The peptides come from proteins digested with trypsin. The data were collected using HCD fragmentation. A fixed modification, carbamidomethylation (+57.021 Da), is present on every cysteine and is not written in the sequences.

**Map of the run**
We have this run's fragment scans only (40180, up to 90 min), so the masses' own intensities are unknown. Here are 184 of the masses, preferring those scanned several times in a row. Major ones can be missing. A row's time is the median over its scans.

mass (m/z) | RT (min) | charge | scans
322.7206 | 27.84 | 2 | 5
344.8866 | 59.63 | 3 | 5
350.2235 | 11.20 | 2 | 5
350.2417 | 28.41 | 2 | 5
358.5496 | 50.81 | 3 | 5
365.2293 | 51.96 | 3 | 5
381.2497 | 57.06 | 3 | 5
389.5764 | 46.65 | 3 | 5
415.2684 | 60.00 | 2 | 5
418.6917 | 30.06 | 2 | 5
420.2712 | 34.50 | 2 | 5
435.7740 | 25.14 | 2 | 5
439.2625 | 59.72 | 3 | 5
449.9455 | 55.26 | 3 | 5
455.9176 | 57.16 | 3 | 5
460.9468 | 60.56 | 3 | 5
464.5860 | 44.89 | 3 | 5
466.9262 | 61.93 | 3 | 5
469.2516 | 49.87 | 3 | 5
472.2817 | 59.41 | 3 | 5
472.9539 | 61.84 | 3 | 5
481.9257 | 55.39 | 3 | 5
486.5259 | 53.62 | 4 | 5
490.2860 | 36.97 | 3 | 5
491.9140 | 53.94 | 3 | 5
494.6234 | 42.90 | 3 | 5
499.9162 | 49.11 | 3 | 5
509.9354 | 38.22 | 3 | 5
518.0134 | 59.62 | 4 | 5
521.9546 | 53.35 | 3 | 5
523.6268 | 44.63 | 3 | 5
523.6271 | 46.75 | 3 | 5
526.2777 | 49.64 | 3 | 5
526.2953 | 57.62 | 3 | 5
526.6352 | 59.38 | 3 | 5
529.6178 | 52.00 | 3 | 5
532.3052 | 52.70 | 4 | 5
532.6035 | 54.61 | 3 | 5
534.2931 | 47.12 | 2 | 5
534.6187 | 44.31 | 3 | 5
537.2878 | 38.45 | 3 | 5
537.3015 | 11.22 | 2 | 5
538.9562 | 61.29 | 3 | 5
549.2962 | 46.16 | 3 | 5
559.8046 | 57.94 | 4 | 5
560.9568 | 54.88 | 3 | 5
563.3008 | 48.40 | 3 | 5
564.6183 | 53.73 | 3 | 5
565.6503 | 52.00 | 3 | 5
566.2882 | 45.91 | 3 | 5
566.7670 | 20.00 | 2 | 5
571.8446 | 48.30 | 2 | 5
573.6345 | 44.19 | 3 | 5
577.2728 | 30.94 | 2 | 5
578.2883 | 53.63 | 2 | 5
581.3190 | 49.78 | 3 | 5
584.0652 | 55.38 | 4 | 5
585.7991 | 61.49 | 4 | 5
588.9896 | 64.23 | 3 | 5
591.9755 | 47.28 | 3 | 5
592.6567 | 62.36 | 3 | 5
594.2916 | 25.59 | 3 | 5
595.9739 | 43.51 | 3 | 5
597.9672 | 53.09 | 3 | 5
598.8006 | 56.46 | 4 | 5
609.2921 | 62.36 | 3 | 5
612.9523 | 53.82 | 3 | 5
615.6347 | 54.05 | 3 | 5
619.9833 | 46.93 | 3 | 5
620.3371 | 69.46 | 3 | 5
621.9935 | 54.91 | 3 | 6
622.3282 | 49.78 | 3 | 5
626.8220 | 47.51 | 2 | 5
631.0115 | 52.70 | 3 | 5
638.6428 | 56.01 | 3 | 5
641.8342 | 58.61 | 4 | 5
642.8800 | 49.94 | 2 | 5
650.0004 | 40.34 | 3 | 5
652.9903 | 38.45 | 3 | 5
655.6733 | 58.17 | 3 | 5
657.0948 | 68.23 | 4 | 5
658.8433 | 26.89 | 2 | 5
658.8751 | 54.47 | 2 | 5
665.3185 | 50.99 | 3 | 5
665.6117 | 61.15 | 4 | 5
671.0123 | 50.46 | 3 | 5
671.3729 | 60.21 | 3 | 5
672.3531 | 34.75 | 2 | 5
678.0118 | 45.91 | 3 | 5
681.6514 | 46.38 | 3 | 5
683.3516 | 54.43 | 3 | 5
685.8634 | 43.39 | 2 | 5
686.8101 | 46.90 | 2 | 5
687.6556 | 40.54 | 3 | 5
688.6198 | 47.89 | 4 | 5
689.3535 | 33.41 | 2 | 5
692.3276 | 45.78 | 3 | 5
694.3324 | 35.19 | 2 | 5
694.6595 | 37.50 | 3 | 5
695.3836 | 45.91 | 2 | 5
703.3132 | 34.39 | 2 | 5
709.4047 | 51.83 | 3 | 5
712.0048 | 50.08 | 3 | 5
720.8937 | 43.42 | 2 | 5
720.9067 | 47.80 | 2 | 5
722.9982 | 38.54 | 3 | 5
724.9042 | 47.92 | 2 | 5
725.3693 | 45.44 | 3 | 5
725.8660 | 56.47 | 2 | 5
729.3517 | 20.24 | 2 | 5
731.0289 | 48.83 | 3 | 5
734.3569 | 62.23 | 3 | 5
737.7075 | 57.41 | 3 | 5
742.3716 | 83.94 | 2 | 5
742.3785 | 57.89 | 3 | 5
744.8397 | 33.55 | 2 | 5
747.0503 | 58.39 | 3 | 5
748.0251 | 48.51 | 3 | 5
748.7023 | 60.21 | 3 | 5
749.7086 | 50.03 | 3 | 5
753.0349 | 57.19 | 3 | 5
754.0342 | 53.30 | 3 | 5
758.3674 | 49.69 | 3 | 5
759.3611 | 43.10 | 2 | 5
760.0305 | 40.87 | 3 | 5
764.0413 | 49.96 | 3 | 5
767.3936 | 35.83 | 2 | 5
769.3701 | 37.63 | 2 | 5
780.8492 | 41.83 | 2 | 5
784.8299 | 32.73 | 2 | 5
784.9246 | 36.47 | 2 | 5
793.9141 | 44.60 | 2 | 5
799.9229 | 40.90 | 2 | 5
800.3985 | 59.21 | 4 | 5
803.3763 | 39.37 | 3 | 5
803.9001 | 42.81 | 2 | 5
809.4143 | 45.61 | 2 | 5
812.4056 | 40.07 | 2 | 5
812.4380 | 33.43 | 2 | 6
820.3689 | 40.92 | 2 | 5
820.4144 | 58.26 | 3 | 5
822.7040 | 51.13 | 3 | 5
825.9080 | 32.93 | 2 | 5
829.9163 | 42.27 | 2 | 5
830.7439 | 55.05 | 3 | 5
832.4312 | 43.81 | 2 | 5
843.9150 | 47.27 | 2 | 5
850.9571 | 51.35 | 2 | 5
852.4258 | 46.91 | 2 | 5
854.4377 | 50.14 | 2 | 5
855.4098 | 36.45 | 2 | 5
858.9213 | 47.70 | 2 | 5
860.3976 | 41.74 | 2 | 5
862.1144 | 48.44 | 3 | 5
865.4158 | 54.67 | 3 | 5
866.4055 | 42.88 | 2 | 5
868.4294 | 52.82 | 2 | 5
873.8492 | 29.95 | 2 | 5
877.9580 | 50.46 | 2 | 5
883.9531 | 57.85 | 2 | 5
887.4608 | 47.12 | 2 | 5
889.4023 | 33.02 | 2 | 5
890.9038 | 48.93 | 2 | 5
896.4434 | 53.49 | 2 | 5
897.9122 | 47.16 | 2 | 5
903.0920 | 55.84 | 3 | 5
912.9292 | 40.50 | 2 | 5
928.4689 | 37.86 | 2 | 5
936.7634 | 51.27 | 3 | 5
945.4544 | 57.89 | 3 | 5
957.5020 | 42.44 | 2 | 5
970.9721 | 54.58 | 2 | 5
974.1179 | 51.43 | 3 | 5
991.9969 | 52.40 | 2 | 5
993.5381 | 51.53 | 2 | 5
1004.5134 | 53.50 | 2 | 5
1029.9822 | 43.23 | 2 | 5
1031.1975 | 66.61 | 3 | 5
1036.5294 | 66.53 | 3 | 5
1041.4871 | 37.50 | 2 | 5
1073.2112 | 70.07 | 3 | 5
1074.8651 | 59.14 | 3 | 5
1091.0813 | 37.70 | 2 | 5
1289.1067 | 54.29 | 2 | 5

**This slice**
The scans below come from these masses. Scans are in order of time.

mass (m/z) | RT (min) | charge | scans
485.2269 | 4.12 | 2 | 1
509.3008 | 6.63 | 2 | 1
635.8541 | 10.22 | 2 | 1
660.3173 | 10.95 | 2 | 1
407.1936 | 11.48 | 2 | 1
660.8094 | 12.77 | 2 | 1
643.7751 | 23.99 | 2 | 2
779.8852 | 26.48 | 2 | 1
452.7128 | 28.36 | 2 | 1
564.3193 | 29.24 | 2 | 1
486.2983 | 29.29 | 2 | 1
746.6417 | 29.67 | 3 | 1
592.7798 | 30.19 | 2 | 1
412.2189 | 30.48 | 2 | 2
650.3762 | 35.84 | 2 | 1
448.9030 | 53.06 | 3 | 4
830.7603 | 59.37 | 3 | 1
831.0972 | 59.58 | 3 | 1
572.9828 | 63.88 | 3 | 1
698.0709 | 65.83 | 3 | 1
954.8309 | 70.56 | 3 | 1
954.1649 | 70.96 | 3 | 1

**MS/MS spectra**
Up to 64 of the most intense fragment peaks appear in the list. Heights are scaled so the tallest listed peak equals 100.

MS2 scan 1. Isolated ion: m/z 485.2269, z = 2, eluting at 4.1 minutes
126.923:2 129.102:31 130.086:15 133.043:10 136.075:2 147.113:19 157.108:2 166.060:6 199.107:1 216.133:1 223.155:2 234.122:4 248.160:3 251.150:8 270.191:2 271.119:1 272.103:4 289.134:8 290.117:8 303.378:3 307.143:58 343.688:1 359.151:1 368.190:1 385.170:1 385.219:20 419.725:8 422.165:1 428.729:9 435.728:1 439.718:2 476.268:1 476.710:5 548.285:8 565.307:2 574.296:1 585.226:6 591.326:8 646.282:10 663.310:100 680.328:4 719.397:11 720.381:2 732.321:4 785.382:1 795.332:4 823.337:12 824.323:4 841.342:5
Peptide: RLDYDCK (prob. 0.99)
Assigned peaks: 129.102: y1-H2O, 130.086: y1-NH3, 133.043: Imm-C(cam), 136.075: Imm-Y, 147.113: y1, 270.191: b2, 289.134: y2-H2O, 290.117: y2-NH3, 307.143: y2, 368.190: b3-NH3, 385.219: b3, 422.165: y3, 476.710: precursor-NH3 2+, 548.285: b4, 585.226: y4, 646.282: b5-NH3, 663.310: b5, 795.332: y6-H2O, 823.337: b6

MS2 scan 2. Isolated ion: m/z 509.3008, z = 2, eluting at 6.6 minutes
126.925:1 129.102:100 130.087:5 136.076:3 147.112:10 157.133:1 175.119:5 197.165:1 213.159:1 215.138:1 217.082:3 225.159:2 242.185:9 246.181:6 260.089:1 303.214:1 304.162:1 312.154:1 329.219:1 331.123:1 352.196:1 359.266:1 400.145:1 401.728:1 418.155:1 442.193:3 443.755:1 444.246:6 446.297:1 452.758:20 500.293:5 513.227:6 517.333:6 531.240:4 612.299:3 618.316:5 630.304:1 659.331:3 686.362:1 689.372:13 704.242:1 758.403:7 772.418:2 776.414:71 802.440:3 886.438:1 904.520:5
Peptide: IKSGDASIVK (prob. 0.99)
Assigned peaks: 129.102: y1-H2O, 130.087: y1-NH3, 147.112: y1, 213.159: int IV, 225.159: b2-NH3, 242.185: b2, 246.181: y2, 260.089: int SGD, 329.219: b3, 331.123: int SGDA, 359.266: y3, 443.755: y9-H2O 2+, 444.246: y9-NH3 2+, 446.297: y4, 452.758: y9 2+, 500.293: precursor-H2O 2+, 517.333: y5, 659.331: b7, 758.403: y8-H2O, 772.418: b8, 776.414: y8

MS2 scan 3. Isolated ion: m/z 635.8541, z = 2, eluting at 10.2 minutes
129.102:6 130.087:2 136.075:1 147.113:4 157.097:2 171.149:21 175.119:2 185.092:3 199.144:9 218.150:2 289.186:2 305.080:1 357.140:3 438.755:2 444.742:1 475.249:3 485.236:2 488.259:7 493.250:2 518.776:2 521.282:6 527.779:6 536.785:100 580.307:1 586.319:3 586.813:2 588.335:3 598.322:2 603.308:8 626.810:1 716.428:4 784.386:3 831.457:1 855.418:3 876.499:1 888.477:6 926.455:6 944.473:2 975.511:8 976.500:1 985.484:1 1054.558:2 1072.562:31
Peptide: VVPSGDKIGEAAK (prob. 0.99)
Assigned peaks: 129.102: y1-H2O, 130.087: y1-NH3, 147.113: y1, 157.097: int PS-CO, 171.149: a2, 185.092: int PS, 199.144: b2, 218.150: y2, 289.186: y3, 357.140: int PSGD, 444.742: y9 2+, 475.249: y5, 485.236: int PSGDK, 488.259: y10 2+, 527.779: y11-H2O 2+, 536.785: y11 2+, 586.319: y12 2+, 588.335: y6, 598.322: int PSGDKI, 716.428: y7, 831.457: y8, 888.477: y9, 975.511: y10, 1054.558: y11-H2O, 1072.562: y11

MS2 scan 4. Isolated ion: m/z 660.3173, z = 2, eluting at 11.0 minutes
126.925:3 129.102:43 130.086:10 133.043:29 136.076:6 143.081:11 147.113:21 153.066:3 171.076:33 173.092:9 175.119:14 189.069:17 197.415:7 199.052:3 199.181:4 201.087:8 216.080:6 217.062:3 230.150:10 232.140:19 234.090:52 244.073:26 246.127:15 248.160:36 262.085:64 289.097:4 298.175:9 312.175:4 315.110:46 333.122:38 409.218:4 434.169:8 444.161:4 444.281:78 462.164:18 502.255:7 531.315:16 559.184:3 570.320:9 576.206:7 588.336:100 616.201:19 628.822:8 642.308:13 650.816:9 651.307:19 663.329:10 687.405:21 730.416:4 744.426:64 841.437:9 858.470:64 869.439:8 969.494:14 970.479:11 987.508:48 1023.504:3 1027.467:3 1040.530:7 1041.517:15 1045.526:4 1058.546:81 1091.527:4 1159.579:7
Peptide: CTAENGVGSPVTK (prob. 0.99)
Assigned peaks: 129.102: y1-H2O, 130.086: y1-NH3, 133.043: a1, 147.113: y1, 173.092: int TA, 201.087: int AE, 230.150: y2-H2O, 234.090: a2, 244.073: b2-H2O, 248.160: y2, 262.085: b2, 298.175: int PVT, 315.110: b3-H2O, 333.122: b3, 434.169: a4, 444.281: y4, 462.164: b4, 531.315: y5, 559.184: b5-NH3, 570.320: y6-H2O, 576.206: b5, 588.336: y6, 616.201: b6-NH3, 651.307: precursor-H2O 2+, 687.405: y7, 744.426: y8, 841.437: y9-NH3, 858.470: y9, 969.494: y10-H2O, 970.479: y10-NH3, 987.508: y10, 1040.530: y11-H2O, 1041.517: y11-NH3, 1058.546: y11

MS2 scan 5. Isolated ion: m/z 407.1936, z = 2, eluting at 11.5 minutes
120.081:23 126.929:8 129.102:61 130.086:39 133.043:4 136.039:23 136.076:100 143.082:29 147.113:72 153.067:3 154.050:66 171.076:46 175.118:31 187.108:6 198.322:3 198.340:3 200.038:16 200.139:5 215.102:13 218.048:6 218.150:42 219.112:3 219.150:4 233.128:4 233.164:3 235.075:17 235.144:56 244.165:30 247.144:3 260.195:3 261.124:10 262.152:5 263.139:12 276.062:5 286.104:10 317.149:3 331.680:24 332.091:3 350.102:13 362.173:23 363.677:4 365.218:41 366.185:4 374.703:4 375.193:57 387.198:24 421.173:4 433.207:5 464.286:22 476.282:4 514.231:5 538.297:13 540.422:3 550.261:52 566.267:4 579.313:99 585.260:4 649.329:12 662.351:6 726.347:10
Peptide: SM[+15.9949]DVFAK (prob. 0.99)
Assigned peaks: 120.081: Imm-F, 129.102: y1-H2O, 130.086: y1-NH3, 147.113: y1, 171.076: b2-CH4SO, 200.139: y2-H2O, 218.150: y2, 235.075: b2, 286.104: b3-CH4SO, 331.680: y6-CH4SO 2+, 332.091: b3-H2O, 350.102: b3, 362.173: int DVF, 363.677: y6 2+, 365.218: y3, 375.193: precursor-CH4SO 2+, 433.207: int DVFA, 464.286: y4, 579.313: y5, 662.351: y6-CH4SO, 726.347: y6

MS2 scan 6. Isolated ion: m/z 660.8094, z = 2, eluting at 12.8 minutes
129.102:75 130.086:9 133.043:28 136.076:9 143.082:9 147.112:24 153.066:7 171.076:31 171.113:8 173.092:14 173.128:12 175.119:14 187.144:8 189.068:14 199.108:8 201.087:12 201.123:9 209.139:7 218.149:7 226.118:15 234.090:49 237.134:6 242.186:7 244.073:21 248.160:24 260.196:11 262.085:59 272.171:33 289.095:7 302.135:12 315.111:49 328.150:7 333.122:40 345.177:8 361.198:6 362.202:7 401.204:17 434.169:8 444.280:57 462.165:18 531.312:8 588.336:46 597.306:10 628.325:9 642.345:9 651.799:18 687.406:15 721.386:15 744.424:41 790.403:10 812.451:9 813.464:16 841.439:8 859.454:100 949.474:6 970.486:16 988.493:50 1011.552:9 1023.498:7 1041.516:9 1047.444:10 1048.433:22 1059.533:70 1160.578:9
Against scan 4, the neutral mass is about 0.98 Da heavier. Recurring here: that scan's b4, y1, y2, y4, y5, y6, y7 and y8. Shifted by that mass: scan 4's y9 to 859.454, y10 to 988.493, y11 to 1059.533.
Peptide: CTAEN[+0.9840]GVGSPVTK (prob. 0.99)
Assigned peaks: 129.102: y1-H2O, 130.086: y1-NH3, 133.043: a1, 147.112: y1, 173.092: int TA, 173.128: int VT-CO, 201.087: int AE, 201.123: int VT, 234.090: a2, 244.073: b2-H2O, 248.160: y2, 262.085: b2, 302.135: int TAE, 315.111: b3-H2O, 333.122: b3, 434.169: a4, 444.280: y4, 462.165: b4, 531.312: y5, 588.336: y6, 651.799: precursor-H2O 2+, 687.406: y7, 744.424: y8, 841.439: y9-H2O, 859.454: y9, 970.486: y10-H2O, 988.493: y10, 1041.516: y11-H2O, 1059.533: y11, 1160.578: y12

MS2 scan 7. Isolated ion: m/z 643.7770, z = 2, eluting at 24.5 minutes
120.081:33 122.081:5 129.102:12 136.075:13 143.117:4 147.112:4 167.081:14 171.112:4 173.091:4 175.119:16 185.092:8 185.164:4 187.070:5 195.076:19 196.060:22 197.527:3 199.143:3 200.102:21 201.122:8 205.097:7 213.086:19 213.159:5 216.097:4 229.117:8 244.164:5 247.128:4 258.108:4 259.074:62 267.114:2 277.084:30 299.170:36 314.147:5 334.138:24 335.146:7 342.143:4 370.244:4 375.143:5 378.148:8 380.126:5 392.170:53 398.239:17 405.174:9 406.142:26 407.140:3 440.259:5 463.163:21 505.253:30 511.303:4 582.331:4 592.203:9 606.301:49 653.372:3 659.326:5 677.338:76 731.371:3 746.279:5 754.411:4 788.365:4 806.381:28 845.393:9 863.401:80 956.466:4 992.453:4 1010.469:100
Peptide: EM[+15.9949]FGEATIGCR (prob. 0.99)
Assigned peaks: 120.081: Imm-F, 143.117: int IG-CO, 171.112: int IG, 173.091: int AT, 175.119: y1, 187.070: int GE, 205.097: int FG, 213.086: b2-CH4SO, 258.108: int GEA, 259.074: b2-H2O, 277.084: b2, 334.138: int FGE, 335.146: y2, 375.143: y3-NH3, 392.170: y3, 405.174: int FGEA, 406.142: b3-H2O, 463.163: b4-H2O, 505.253: y4, 592.203: b5-H2O, 606.301: y5, 659.326: y6-H2O, 677.338: y6, 788.365: y7-H2O, 806.381: y7, 845.393: y8-H2O, 863.401: y8, 992.453: y9-H2O, 1010.469: y9

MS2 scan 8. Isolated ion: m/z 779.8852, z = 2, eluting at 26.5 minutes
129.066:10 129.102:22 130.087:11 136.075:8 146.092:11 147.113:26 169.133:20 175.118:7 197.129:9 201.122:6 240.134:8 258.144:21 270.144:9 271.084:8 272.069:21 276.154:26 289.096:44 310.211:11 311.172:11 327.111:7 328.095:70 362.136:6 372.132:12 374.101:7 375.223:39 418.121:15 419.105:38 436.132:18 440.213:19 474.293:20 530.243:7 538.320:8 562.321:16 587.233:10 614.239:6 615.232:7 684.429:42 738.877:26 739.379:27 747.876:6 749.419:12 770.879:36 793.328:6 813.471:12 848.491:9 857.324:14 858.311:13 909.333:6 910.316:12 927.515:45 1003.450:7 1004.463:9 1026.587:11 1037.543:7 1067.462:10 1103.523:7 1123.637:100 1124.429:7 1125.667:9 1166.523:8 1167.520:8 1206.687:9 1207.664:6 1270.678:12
Peptide: QCM[+15.9949]PVNEPIVVEK (prob. 0.99)
Assigned peaks: 129.102: y1-H2O, 130.087: y1-NH3, 147.113: y1, 169.133: int PV-CO, 197.129: int PV, 258.144: y2-H2O, 271.084: b2-H2O, 272.069: b2-NH3, 276.154: y2, 289.096: b2, 310.211: int PIV, 311.172: int PVN, 372.132: b3-CH4SO, 375.223: y3, 418.121: b3-H2O, 419.105: b3-NH3, 436.132: b3, 440.213: int PVNE, 474.293: y4, 538.320: int PIVVE, 562.321: y10 2+, 614.239: b5-H2O, 615.232: b5-NH3, 684.429: y6, 770.879: precursor-H2O 2+, 813.471: y7, 857.324: b7-H2O, 858.311: b7-NH3, 927.515: y8, 1026.587: y9, 1067.462: b9-H2O, 1123.637: y10, 1166.523: b10-H2O, 1167.520: b10-NH3, 1270.678: y11

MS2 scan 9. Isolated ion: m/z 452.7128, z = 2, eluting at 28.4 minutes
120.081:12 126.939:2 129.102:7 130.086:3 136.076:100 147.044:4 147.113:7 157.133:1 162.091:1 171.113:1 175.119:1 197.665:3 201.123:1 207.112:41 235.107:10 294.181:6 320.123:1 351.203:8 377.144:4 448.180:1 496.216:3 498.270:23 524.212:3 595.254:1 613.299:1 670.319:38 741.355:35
Peptide: YAGDFGFK (prob. 0.99)
Assigned peaks: 120.081: Imm-F, 129.102: y1-H2O, 130.086: y1-NH3, 136.076: Imm-Y, 147.113: y1, 207.112: a2, 235.107: b2, 294.181: y2, 320.123: int GDF, 351.203: y3, 377.144: int GDFG, 498.270: y4, 613.299: y5, 670.319: y6, 741.355: y7

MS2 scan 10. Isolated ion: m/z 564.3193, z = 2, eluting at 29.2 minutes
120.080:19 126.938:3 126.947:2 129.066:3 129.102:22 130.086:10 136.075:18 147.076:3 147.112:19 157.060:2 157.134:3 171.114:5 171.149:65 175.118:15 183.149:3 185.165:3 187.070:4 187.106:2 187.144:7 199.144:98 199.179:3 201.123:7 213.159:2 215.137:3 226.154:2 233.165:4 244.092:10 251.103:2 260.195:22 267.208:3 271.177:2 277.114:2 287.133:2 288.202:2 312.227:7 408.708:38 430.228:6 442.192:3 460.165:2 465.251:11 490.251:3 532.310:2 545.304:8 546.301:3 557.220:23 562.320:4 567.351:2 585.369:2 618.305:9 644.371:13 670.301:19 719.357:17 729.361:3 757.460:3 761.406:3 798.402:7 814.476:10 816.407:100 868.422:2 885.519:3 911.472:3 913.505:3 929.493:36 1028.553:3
Peptide: VVLPTQDDIK (prob. 0.99)
Assigned peaks: 129.102: y1-H2O, 130.086: y1-NH3, 147.112: y1, 171.149: a2, 185.165: int VL-CO, 199.144: b2, 213.159: int VL, 244.092: int QD, 260.195: y2, 312.227: b3, 408.708: y7 2+, 442.192: int PTQD, 460.165: int TQDD, 465.251: y8 2+, 490.251: y4, 557.220: int PTQDD, 618.305: y5, 670.301: int PTQDDI, 719.357: y6, 798.402: y7-H2O, 816.407: y7, 911.472: y8-H2O, 929.493: y8, 1028.553: y9

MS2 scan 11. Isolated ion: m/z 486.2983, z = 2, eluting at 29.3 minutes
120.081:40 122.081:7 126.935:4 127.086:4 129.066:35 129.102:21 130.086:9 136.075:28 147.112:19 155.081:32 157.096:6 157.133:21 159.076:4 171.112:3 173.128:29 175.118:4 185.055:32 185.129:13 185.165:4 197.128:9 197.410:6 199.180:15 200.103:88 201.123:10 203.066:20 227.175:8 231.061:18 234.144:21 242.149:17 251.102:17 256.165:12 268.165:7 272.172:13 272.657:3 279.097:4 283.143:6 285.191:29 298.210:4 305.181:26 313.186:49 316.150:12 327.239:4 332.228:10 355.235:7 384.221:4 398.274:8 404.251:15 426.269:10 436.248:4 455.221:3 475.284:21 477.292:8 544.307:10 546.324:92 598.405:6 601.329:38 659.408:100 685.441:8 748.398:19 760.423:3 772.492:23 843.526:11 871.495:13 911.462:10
Peptide: GAALIAAVASK (prob. 0.99)
Assigned peaks: 129.066: b2, 129.102: y1-H2O, 130.086: y1-NH3, 147.112: y1, 157.133: int AL-CO, 159.076: int AS, 171.112: int AV, 185.129: int AL, 199.180: int LI-CO, 200.103: b3, 227.175: int LI, 234.144: y2, 242.149: int AAV, 256.165: int AAL, 285.191: a4, 298.210: int ALI, 305.181: y3, 313.186: b4, 355.235: int IAAV, 398.274: a5, 404.251: y4, 426.269: b5, 475.284: y5, 477.292: precursor-H2O 2+, 546.324: y6, 659.408: y7, 772.492: y8, 843.526: y9

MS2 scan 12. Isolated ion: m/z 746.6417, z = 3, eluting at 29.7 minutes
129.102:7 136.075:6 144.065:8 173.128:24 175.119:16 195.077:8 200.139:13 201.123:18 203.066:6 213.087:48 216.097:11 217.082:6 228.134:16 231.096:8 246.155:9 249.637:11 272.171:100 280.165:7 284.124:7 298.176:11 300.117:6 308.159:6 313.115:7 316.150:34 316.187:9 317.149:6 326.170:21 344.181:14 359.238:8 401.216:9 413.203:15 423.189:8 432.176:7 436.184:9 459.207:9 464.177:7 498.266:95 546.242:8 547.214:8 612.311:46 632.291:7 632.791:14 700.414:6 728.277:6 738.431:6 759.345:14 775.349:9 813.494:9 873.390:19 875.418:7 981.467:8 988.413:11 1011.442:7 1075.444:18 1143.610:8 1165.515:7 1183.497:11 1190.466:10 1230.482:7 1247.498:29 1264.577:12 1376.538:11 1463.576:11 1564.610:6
Peptide: [+42.0106]-TSLDSQTSEGDSDNM[+15.9949]NPEPR (prob. 0.99)
Assigned peaks: 144.065: b1, 173.128: int SL-CO, 175.119: y1, 201.123: int SL, 203.066: int DS, 213.087: b2-H2O, 216.097: int SQ, 217.082: int SE, 231.096: b2, 249.637: y4 2+, 272.171: y2, 316.150: int SLD, 316.187: a3, 326.170: b3-H2O, 344.181: b3, 401.216: y3, 459.207: b4, 498.266: y4, 546.242: b5, 612.311: y5, 759.345: y6, 775.349: b7, 873.390: y7, 988.413: y8, 1011.442: y9-CH4SO, 1075.444: y9, 1183.497: y11-CH4SO, 1190.466: y10, 1230.482: y11-NH3, 1247.498: y11, 1376.538: y12, 1463.576: y13, 1564.610: y14

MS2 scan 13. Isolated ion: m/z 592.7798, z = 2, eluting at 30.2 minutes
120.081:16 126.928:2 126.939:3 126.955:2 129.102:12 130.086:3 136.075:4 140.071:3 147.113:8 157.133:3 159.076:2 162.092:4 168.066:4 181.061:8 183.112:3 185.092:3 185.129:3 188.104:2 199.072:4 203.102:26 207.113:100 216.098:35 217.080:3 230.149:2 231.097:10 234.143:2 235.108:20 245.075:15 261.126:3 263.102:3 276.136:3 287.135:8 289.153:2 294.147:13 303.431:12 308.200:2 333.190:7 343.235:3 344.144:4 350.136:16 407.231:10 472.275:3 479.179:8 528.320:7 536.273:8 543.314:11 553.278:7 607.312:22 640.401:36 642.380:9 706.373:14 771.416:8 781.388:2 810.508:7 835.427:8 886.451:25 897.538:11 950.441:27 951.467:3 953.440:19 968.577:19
Peptide: SFDEVAEIM[+15.9949]K (prob. 0.99)
Assigned peaks: 120.081: Imm-F, 129.102: y1-H2O, 130.086: y1-NH3, 147.113: y1, 207.113: a2, 217.080: int DE-CO, 230.149: y2-CH4SO, 235.108: b2, 245.075: int DE, 261.126: int IM[+15.9949], 263.102: int FD, 276.136: y2-H2O, 294.147: y2, 343.235: y3-CH4SO, 344.144: int DEV, 350.136: b3, 407.231: y3, 472.275: y4-CH4SO, 479.179: b4, 536.273: y4, 543.314: y5-CH4SO, 607.312: y5, 642.380: y6-CH4SO, 706.373: y6, 835.427: y7, 886.451: y8-CH4SO, 950.441: y8

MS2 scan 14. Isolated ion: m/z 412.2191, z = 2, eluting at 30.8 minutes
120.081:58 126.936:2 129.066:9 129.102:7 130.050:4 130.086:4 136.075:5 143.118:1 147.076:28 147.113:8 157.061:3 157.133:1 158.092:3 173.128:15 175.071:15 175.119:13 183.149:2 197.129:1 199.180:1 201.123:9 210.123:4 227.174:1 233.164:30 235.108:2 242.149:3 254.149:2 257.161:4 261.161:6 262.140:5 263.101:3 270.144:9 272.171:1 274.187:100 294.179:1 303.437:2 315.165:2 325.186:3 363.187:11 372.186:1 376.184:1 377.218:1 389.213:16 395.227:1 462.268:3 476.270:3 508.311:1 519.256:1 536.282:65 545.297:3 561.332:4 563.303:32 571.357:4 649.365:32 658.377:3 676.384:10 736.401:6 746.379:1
Peptide: SSIFDVR (prob. 0.95)
Assigned peaks: 120.081: Imm-F, 147.076: a2, 157.061: b2-H2O, 158.092: y1-NH3, 173.128: int SI-CO, 175.071: b2, 175.119: y1, 201.123: int SI, 233.164: int IF-CO, 235.108: int FD-CO, 257.161: y2-NH3, 261.161: int IF, 263.101: int FD, 270.144: b3-H2O, 274.187: y2, 325.186: y5 2+, 372.186: y3-NH3, 376.184: int IFD, 389.213: y3, 519.256: y4-NH3, 536.282: y4, 649.365: y5, 736.401: y6

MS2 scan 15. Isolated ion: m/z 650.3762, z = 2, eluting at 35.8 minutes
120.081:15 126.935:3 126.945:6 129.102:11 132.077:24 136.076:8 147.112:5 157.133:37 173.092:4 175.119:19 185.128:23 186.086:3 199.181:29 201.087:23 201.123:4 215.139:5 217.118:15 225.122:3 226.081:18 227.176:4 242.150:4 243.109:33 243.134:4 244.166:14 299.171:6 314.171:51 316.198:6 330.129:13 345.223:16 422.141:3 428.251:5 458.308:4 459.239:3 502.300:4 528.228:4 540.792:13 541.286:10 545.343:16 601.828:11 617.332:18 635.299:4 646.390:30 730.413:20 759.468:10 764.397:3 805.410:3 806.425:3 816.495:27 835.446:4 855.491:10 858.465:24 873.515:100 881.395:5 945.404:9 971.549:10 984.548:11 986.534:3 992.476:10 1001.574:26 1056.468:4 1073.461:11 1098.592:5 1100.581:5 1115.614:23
Peptide: AINQGGLTSIGLR (prob. 0.99)
Assigned peaks: 157.133: a2, 175.119: y1, 185.128: b2, 186.086: int QG, 201.123: int SI, 215.139: int LT, 243.109: int NQ, 299.171: b3, 345.223: y3, 428.251: y9-H2O 2+, 458.308: y4, 545.343: y5, 646.390: y6, 759.468: y7, 816.495: y8, 873.515: y9, 984.548: y10-NH3, 1001.574: y10, 1098.592: y11-NH3, 1115.614: y11
Likely co-fragmented peptide: AEEIQIDVVER/2 at m/z 650.84, with 201.087: b2, 330.129: b3, 502.300: y4, 730.413: y6, 858.465: y7, 971.549: y8

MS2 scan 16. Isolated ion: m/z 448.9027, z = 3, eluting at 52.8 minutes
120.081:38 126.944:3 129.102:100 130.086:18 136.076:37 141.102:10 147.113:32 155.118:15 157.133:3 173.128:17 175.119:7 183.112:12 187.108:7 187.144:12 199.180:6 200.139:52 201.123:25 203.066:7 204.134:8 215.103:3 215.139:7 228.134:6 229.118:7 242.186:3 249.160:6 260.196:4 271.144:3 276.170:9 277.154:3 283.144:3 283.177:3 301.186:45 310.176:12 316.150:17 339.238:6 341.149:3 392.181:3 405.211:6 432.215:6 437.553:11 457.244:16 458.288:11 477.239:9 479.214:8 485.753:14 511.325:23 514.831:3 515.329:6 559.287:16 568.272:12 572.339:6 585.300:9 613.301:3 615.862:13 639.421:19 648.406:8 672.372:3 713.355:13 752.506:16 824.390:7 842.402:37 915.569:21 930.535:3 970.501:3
Peptide: NIFKEGAQFYK (prob. 0.99)
Assigned peaks: 120.081: Imm-F, 129.102: y1-H2O, 130.086: y1-NH3, 136.076: Imm-Y, 147.113: y1, 200.139: a2, 228.134: b2, 310.176: y2, 405.211: int FKE, 457.244: y3, 477.239: y8-NH3 2+, 485.753: y8 2+, 559.287: y9 2+, 568.272: y4-NH3, 585.300: y4, 713.355: y6, 824.390: y7-H2O, 842.402: y7, 970.501: y8

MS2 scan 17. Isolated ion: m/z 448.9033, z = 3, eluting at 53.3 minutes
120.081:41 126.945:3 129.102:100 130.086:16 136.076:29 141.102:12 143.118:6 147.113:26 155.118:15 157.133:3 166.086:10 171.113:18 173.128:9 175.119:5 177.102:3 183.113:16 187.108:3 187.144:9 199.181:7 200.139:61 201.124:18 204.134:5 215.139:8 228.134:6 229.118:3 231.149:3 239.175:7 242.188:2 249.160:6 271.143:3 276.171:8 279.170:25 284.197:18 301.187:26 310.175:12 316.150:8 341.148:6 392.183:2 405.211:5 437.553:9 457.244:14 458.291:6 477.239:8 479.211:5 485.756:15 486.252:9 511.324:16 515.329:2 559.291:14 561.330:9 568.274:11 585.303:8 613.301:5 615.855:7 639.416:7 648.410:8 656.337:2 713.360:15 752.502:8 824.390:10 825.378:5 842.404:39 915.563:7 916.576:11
The same precursor as scan 16 and at about the same time. The peaks in common include scan 16's y1, y2, y3, y4, y6, y7, y8 2+ and y9 2+.
Peptide: NIFKEGAQFYK (prob. 0.99)
Assigned peaks: 120.081: Imm-F, 129.102: y1-H2O, 130.086: y1-NH3, 136.076: Imm-Y, 147.113: y1, 200.139: a2, 228.134: b2, 276.171: int FK, 310.175: y2, 405.211: int FKE, 457.244: y3, 477.239: y8-NH3 2+, 485.756: y8 2+, 559.291: y9 2+, 568.274: y4-NH3, 585.303: y4, 656.337: y5, 713.360: y6, 824.390: y7-H2O, 825.378: y7-NH3, 842.404: y7

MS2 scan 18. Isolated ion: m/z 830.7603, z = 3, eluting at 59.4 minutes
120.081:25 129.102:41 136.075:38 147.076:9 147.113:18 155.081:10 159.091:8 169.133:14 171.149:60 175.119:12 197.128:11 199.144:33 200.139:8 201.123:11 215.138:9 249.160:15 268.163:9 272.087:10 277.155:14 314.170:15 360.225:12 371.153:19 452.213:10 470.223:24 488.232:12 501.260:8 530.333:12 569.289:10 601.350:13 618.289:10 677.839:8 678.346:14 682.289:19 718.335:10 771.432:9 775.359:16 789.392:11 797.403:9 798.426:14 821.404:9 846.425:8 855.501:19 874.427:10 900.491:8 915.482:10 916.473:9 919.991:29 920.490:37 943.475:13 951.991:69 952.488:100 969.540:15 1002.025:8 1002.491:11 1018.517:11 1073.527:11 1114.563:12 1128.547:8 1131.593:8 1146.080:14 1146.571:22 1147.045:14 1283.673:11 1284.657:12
Peptide: VVDSSVPNN[+0.9840]M[+15.9949]FSKVNPLDAVAAAK (prob. 0.30) / VVDSSVPNNM[+15.9949]FSKVNPLDAVAAAK at M+1 (prob. 0.30) / VVDSSVPN[+0.9840]NM[+15.9949]FSKVNPLDAVAAAK (prob. 0.25)
A deamidated peptide is hard to tell from a heavier isotope of the unmodified one.
Assigned peaks (top candidate): 120.081: Imm-F, 129.102: y1-H2O, 147.113: y1, 171.149: a2, 199.144: b2, 200.139: y2-H2O, 201.123: y2-NH3, 314.170: b3, 360.225: y4, 470.223: b5-H2O, 488.232: b5, 530.333: y6, 569.289: b6-H2O, 855.501: y9, 920.490: y18-CH4SO 2+, 943.475: y18-H2O 2+, 952.488: y18 2+, 969.540: y10, 1002.025: y19 2+, 1114.563: y22-CH4SO 2+, 1128.547: b22-NH3 2+, 1146.571: y22 2+

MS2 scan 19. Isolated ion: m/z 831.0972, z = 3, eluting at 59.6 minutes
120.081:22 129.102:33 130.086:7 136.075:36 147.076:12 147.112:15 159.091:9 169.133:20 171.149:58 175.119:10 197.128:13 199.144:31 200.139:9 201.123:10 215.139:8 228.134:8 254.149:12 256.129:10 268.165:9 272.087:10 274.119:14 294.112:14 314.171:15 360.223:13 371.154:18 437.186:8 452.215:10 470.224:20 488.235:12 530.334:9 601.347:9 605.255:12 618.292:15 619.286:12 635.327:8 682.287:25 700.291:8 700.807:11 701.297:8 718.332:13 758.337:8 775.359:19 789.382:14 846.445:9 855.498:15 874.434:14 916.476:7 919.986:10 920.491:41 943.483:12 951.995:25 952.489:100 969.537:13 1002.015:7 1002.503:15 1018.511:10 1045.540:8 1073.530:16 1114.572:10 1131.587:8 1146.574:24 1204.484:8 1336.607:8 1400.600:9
Peptide: VVDSSVPN[+0.9840]NM[+15.9949]FSKVNPLDAVAAAK at M+1 (prob. 0.75) / VVDSSVPNN[+0.9840]M[+15.9949]FSKVNPLDAVAAAK at M+1 (prob. 0.10) / VVDSSVPNNM[+15.9949]FSKVNPLDAVAAAK at M+2 (prob. 0.05)
A deamidated peptide is hard to tell from a heavier isotope of the unmodified one.
Assigned peaks (top candidate): 120.081: Imm-F, 129.102: y1-H2O, 130.086: y1-NH3, 147.112: y1, 171.149: a2, 199.144: b2, 200.139: y2-H2O, 201.123: y2-NH3, 314.171: b3, 360.223: y4, 470.224: b5-H2O, 488.235: b5, 530.334: y6, 846.445: y16 2+, 855.498: y9, 920.491: y18-CH4SO 2+, 943.483: y18-H2O 2+, 952.489: y18 2+, 969.537: y10, 1002.015: y19 2+, 1045.540: y20 2+, 1114.572: y22-CH4SO 2+, 1146.574: y22 2+

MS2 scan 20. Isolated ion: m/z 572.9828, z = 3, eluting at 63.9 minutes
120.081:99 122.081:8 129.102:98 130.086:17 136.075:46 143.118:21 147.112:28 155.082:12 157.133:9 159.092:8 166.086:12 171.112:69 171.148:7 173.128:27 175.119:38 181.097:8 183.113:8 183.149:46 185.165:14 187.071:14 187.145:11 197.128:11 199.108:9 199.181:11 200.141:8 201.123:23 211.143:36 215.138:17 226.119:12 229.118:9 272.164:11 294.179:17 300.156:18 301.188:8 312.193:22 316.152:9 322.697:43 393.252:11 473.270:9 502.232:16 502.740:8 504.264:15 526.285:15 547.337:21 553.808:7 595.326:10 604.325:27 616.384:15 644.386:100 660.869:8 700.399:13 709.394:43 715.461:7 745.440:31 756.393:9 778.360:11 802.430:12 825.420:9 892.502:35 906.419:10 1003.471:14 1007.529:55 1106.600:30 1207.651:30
Peptide: LGEPLTVDFTPPFKR (prob. 0.99)
Assigned peaks: 120.081: Imm-F, 143.118: a2, 171.112: b2, 173.128: int TV-CO, 175.119: y1, 181.097: int TP-H2O, 183.113: int TV-H2O, 183.149: int PL-CO, 187.071: int GE, 187.145: int LT-CO, 197.128: int LT-H2O, 199.108: int TP, 201.123: int TV, 211.143: int PL, 215.138: int LT, 272.164: a3, 294.179: int PLT-H2O, 300.156: b3, 312.193: int PLT, 316.152: int TVD, 322.697: y5 2+, 504.264: y8 2+, 526.285: int PLTVD, 547.337: y4, 553.808: y9 2+, 595.326: y10-H2O 2+, 604.325: y10 2+, 644.386: y5, 660.869: y11 2+, 700.399: y12-H2O 2+, 709.394: y12 2+, 745.440: y6, 802.430: y14 2+, 892.502: y7, 1007.529: y8, 1106.600: y9, 1207.651: y10

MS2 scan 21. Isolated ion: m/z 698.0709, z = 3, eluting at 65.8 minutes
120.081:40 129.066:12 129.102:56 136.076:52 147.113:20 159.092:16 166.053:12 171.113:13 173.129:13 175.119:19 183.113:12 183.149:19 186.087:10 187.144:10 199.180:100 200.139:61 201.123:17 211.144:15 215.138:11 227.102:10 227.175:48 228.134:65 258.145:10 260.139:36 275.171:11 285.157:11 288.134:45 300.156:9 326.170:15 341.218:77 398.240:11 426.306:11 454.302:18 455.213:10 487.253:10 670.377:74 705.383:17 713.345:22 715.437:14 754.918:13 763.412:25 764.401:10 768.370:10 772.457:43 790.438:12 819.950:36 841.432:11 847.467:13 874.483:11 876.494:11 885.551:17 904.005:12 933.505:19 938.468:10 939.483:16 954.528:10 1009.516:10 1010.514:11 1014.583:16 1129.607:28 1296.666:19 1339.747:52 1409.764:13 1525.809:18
Peptide: IINIIGEPIDELGPIETKK (prob. 0.99)
Assigned peaks: 129.102: y1-H2O, 147.113: y1, 171.113: int IG, 183.149: int PI-CO, 199.180: a2, 200.139: int IN-CO, 211.144: int PI, 227.102: int EP, 227.175: b2, 228.134: int IN, 300.156: int IGE, 326.170: int PID, 341.218: b3, 398.240: int NIIG, 426.306: a4, 454.302: b4, 455.213: int EPID, 670.377: y12 2+, 715.437: y6, 763.412: y14 2+, 772.457: y7, 819.950: y15 2+, 876.494: y16 2+, 1014.583: y9, 1129.607: y10, 1339.747: y12, 1525.809: y14

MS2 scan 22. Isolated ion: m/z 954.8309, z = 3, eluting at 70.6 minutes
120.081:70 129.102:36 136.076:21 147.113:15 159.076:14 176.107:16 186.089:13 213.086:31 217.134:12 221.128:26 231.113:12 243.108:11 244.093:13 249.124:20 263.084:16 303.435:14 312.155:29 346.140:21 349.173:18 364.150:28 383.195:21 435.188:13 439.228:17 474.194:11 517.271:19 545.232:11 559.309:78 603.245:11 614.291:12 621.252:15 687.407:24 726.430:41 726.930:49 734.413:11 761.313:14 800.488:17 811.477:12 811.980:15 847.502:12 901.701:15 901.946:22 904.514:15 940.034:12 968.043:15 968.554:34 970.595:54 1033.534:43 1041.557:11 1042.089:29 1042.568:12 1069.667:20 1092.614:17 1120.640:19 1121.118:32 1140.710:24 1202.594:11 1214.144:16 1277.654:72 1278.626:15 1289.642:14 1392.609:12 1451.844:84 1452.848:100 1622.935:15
Peptide: FTDAGEGTFGAN[+0.9840]AGLPDVAVGLLKPISDK at M+1 (prob. 0.90)
Assigned peaks: 120.081: Imm-F, 129.102: y1-H2O, 147.113: y1, 159.076: int GT, 213.086: int PD, 221.128: a2, 231.113: b2-H2O, 244.093: int DAG, 249.124: b2, 312.155: int PDV, 346.140: b3-H2O, 349.173: y3, 364.150: b3, 383.195: int GLPD, 435.188: b4, 474.194: b5-H2O, 559.309: y5, 603.245: b6-H2O, 621.252: b6, 687.407: y6, 726.430: y14 2+, 726.930: y14 2+ isotope, 761.313: b8-H2O, 800.488: y7, 811.477: y16 2+, 811.980: y16 2+ isotope, 904.514: y18 2+, 940.034: y19 2+, 968.554: y20 2+, 970.595: y9, 1042.089: y21 2+, 1069.667: y10, 1092.614: y22 2+, 1121.118: y23 2+, 1140.710: y11, 1214.144: y25 2+, 1392.609: b15-H2O, 1451.844: y14, 1452.848: y14 isotope

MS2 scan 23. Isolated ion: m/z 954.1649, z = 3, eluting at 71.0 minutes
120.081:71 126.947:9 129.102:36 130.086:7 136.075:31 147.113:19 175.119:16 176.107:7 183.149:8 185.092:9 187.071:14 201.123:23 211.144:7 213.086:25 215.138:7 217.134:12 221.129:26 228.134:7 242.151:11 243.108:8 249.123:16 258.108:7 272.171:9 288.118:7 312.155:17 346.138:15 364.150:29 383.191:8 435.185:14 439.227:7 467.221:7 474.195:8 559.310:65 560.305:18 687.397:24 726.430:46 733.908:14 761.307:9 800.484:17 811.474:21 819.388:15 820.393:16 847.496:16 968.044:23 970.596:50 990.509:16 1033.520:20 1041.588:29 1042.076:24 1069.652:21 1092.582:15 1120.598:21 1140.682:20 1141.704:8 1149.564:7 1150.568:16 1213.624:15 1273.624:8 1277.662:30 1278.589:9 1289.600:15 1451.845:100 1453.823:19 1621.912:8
Peptide: FTDAGEGTFGANAGLPDVAVGLLKPISDK (prob. 0.99)
Assigned peaks: 120.081: Imm-F, 129.102: y1-H2O, 130.086: y1-NH3, 147.113: y1, 183.149: int LP-CO, 185.092: int PD-CO, 187.071: int DA, 201.123: int IS, 211.144: int LP, 213.086: int PD, 221.129: a2, 228.134: int AVG, 242.151: int AGL, 243.108: int GAN, 249.123: b2, 258.108: int AGE, 288.118: int TDA, 312.155: int PDV, 346.138: b3-H2O, 364.150: b3, 383.191: int GLPD, 435.185: b4, 474.195: b5-H2O, 559.310: y5, 687.397: y6, 726.430: y14 2+, 761.307: b8-H2O, 800.484: y7, 811.474: y16 2+, 968.044: y20 2+, 970.596: y9, 1041.588: y21 2+, 1069.652: y10, 1120.598: y23 2+, 1140.682: y11, 1451.845: y14

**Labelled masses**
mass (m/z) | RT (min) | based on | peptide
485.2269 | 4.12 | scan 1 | RLDYDCK
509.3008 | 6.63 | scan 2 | IKSGDASIVK
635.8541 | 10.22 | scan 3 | VVPSGDKIGEAAK
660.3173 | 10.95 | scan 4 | CTAENGVGSPVTK
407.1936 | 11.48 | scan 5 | SM[+15.9949]DVFAK
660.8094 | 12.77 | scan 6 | CTAEN[+0.9840]GVGSPVTK
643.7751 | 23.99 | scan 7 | EM[+15.9949]FGEATIGCR
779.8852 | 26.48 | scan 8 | QCM[+15.9949]PVNEPIVVEK
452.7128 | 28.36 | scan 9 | YAGDFGFK
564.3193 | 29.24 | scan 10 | VVLPTQDDIK
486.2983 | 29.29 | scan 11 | GAALIAAVASK
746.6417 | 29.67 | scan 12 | [+42.0106]-TSLDSQTSEGDSDNM[+15.9949]NPEPR
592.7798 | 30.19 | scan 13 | SFDEVAEIM[+15.9949]K
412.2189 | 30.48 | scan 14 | SSIFDVR
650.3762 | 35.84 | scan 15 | AINQGGLTSIGLR
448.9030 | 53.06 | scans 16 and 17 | NIFKEGAQFYK
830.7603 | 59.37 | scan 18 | VVDSSVPNN[+0.9840]M[+15.9949]FSKVNPLDAVAAAK (uncertain)
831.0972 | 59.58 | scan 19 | VVDSSVPN[+0.9840]NM[+15.9949]FSKVNPLDAVAAAK at M+1 (uncertain)
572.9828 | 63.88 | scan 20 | LGEPLTVDFTPPFKR
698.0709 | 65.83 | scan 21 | IINIIGEPIDELGPIETKK
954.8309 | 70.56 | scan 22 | FTDAGEGTFGAN[+0.9840]AGLPDVAVGLLKPISDK at M+1
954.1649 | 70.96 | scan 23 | FTDAGEGTFGANAGLPDVAVGLLKPISDK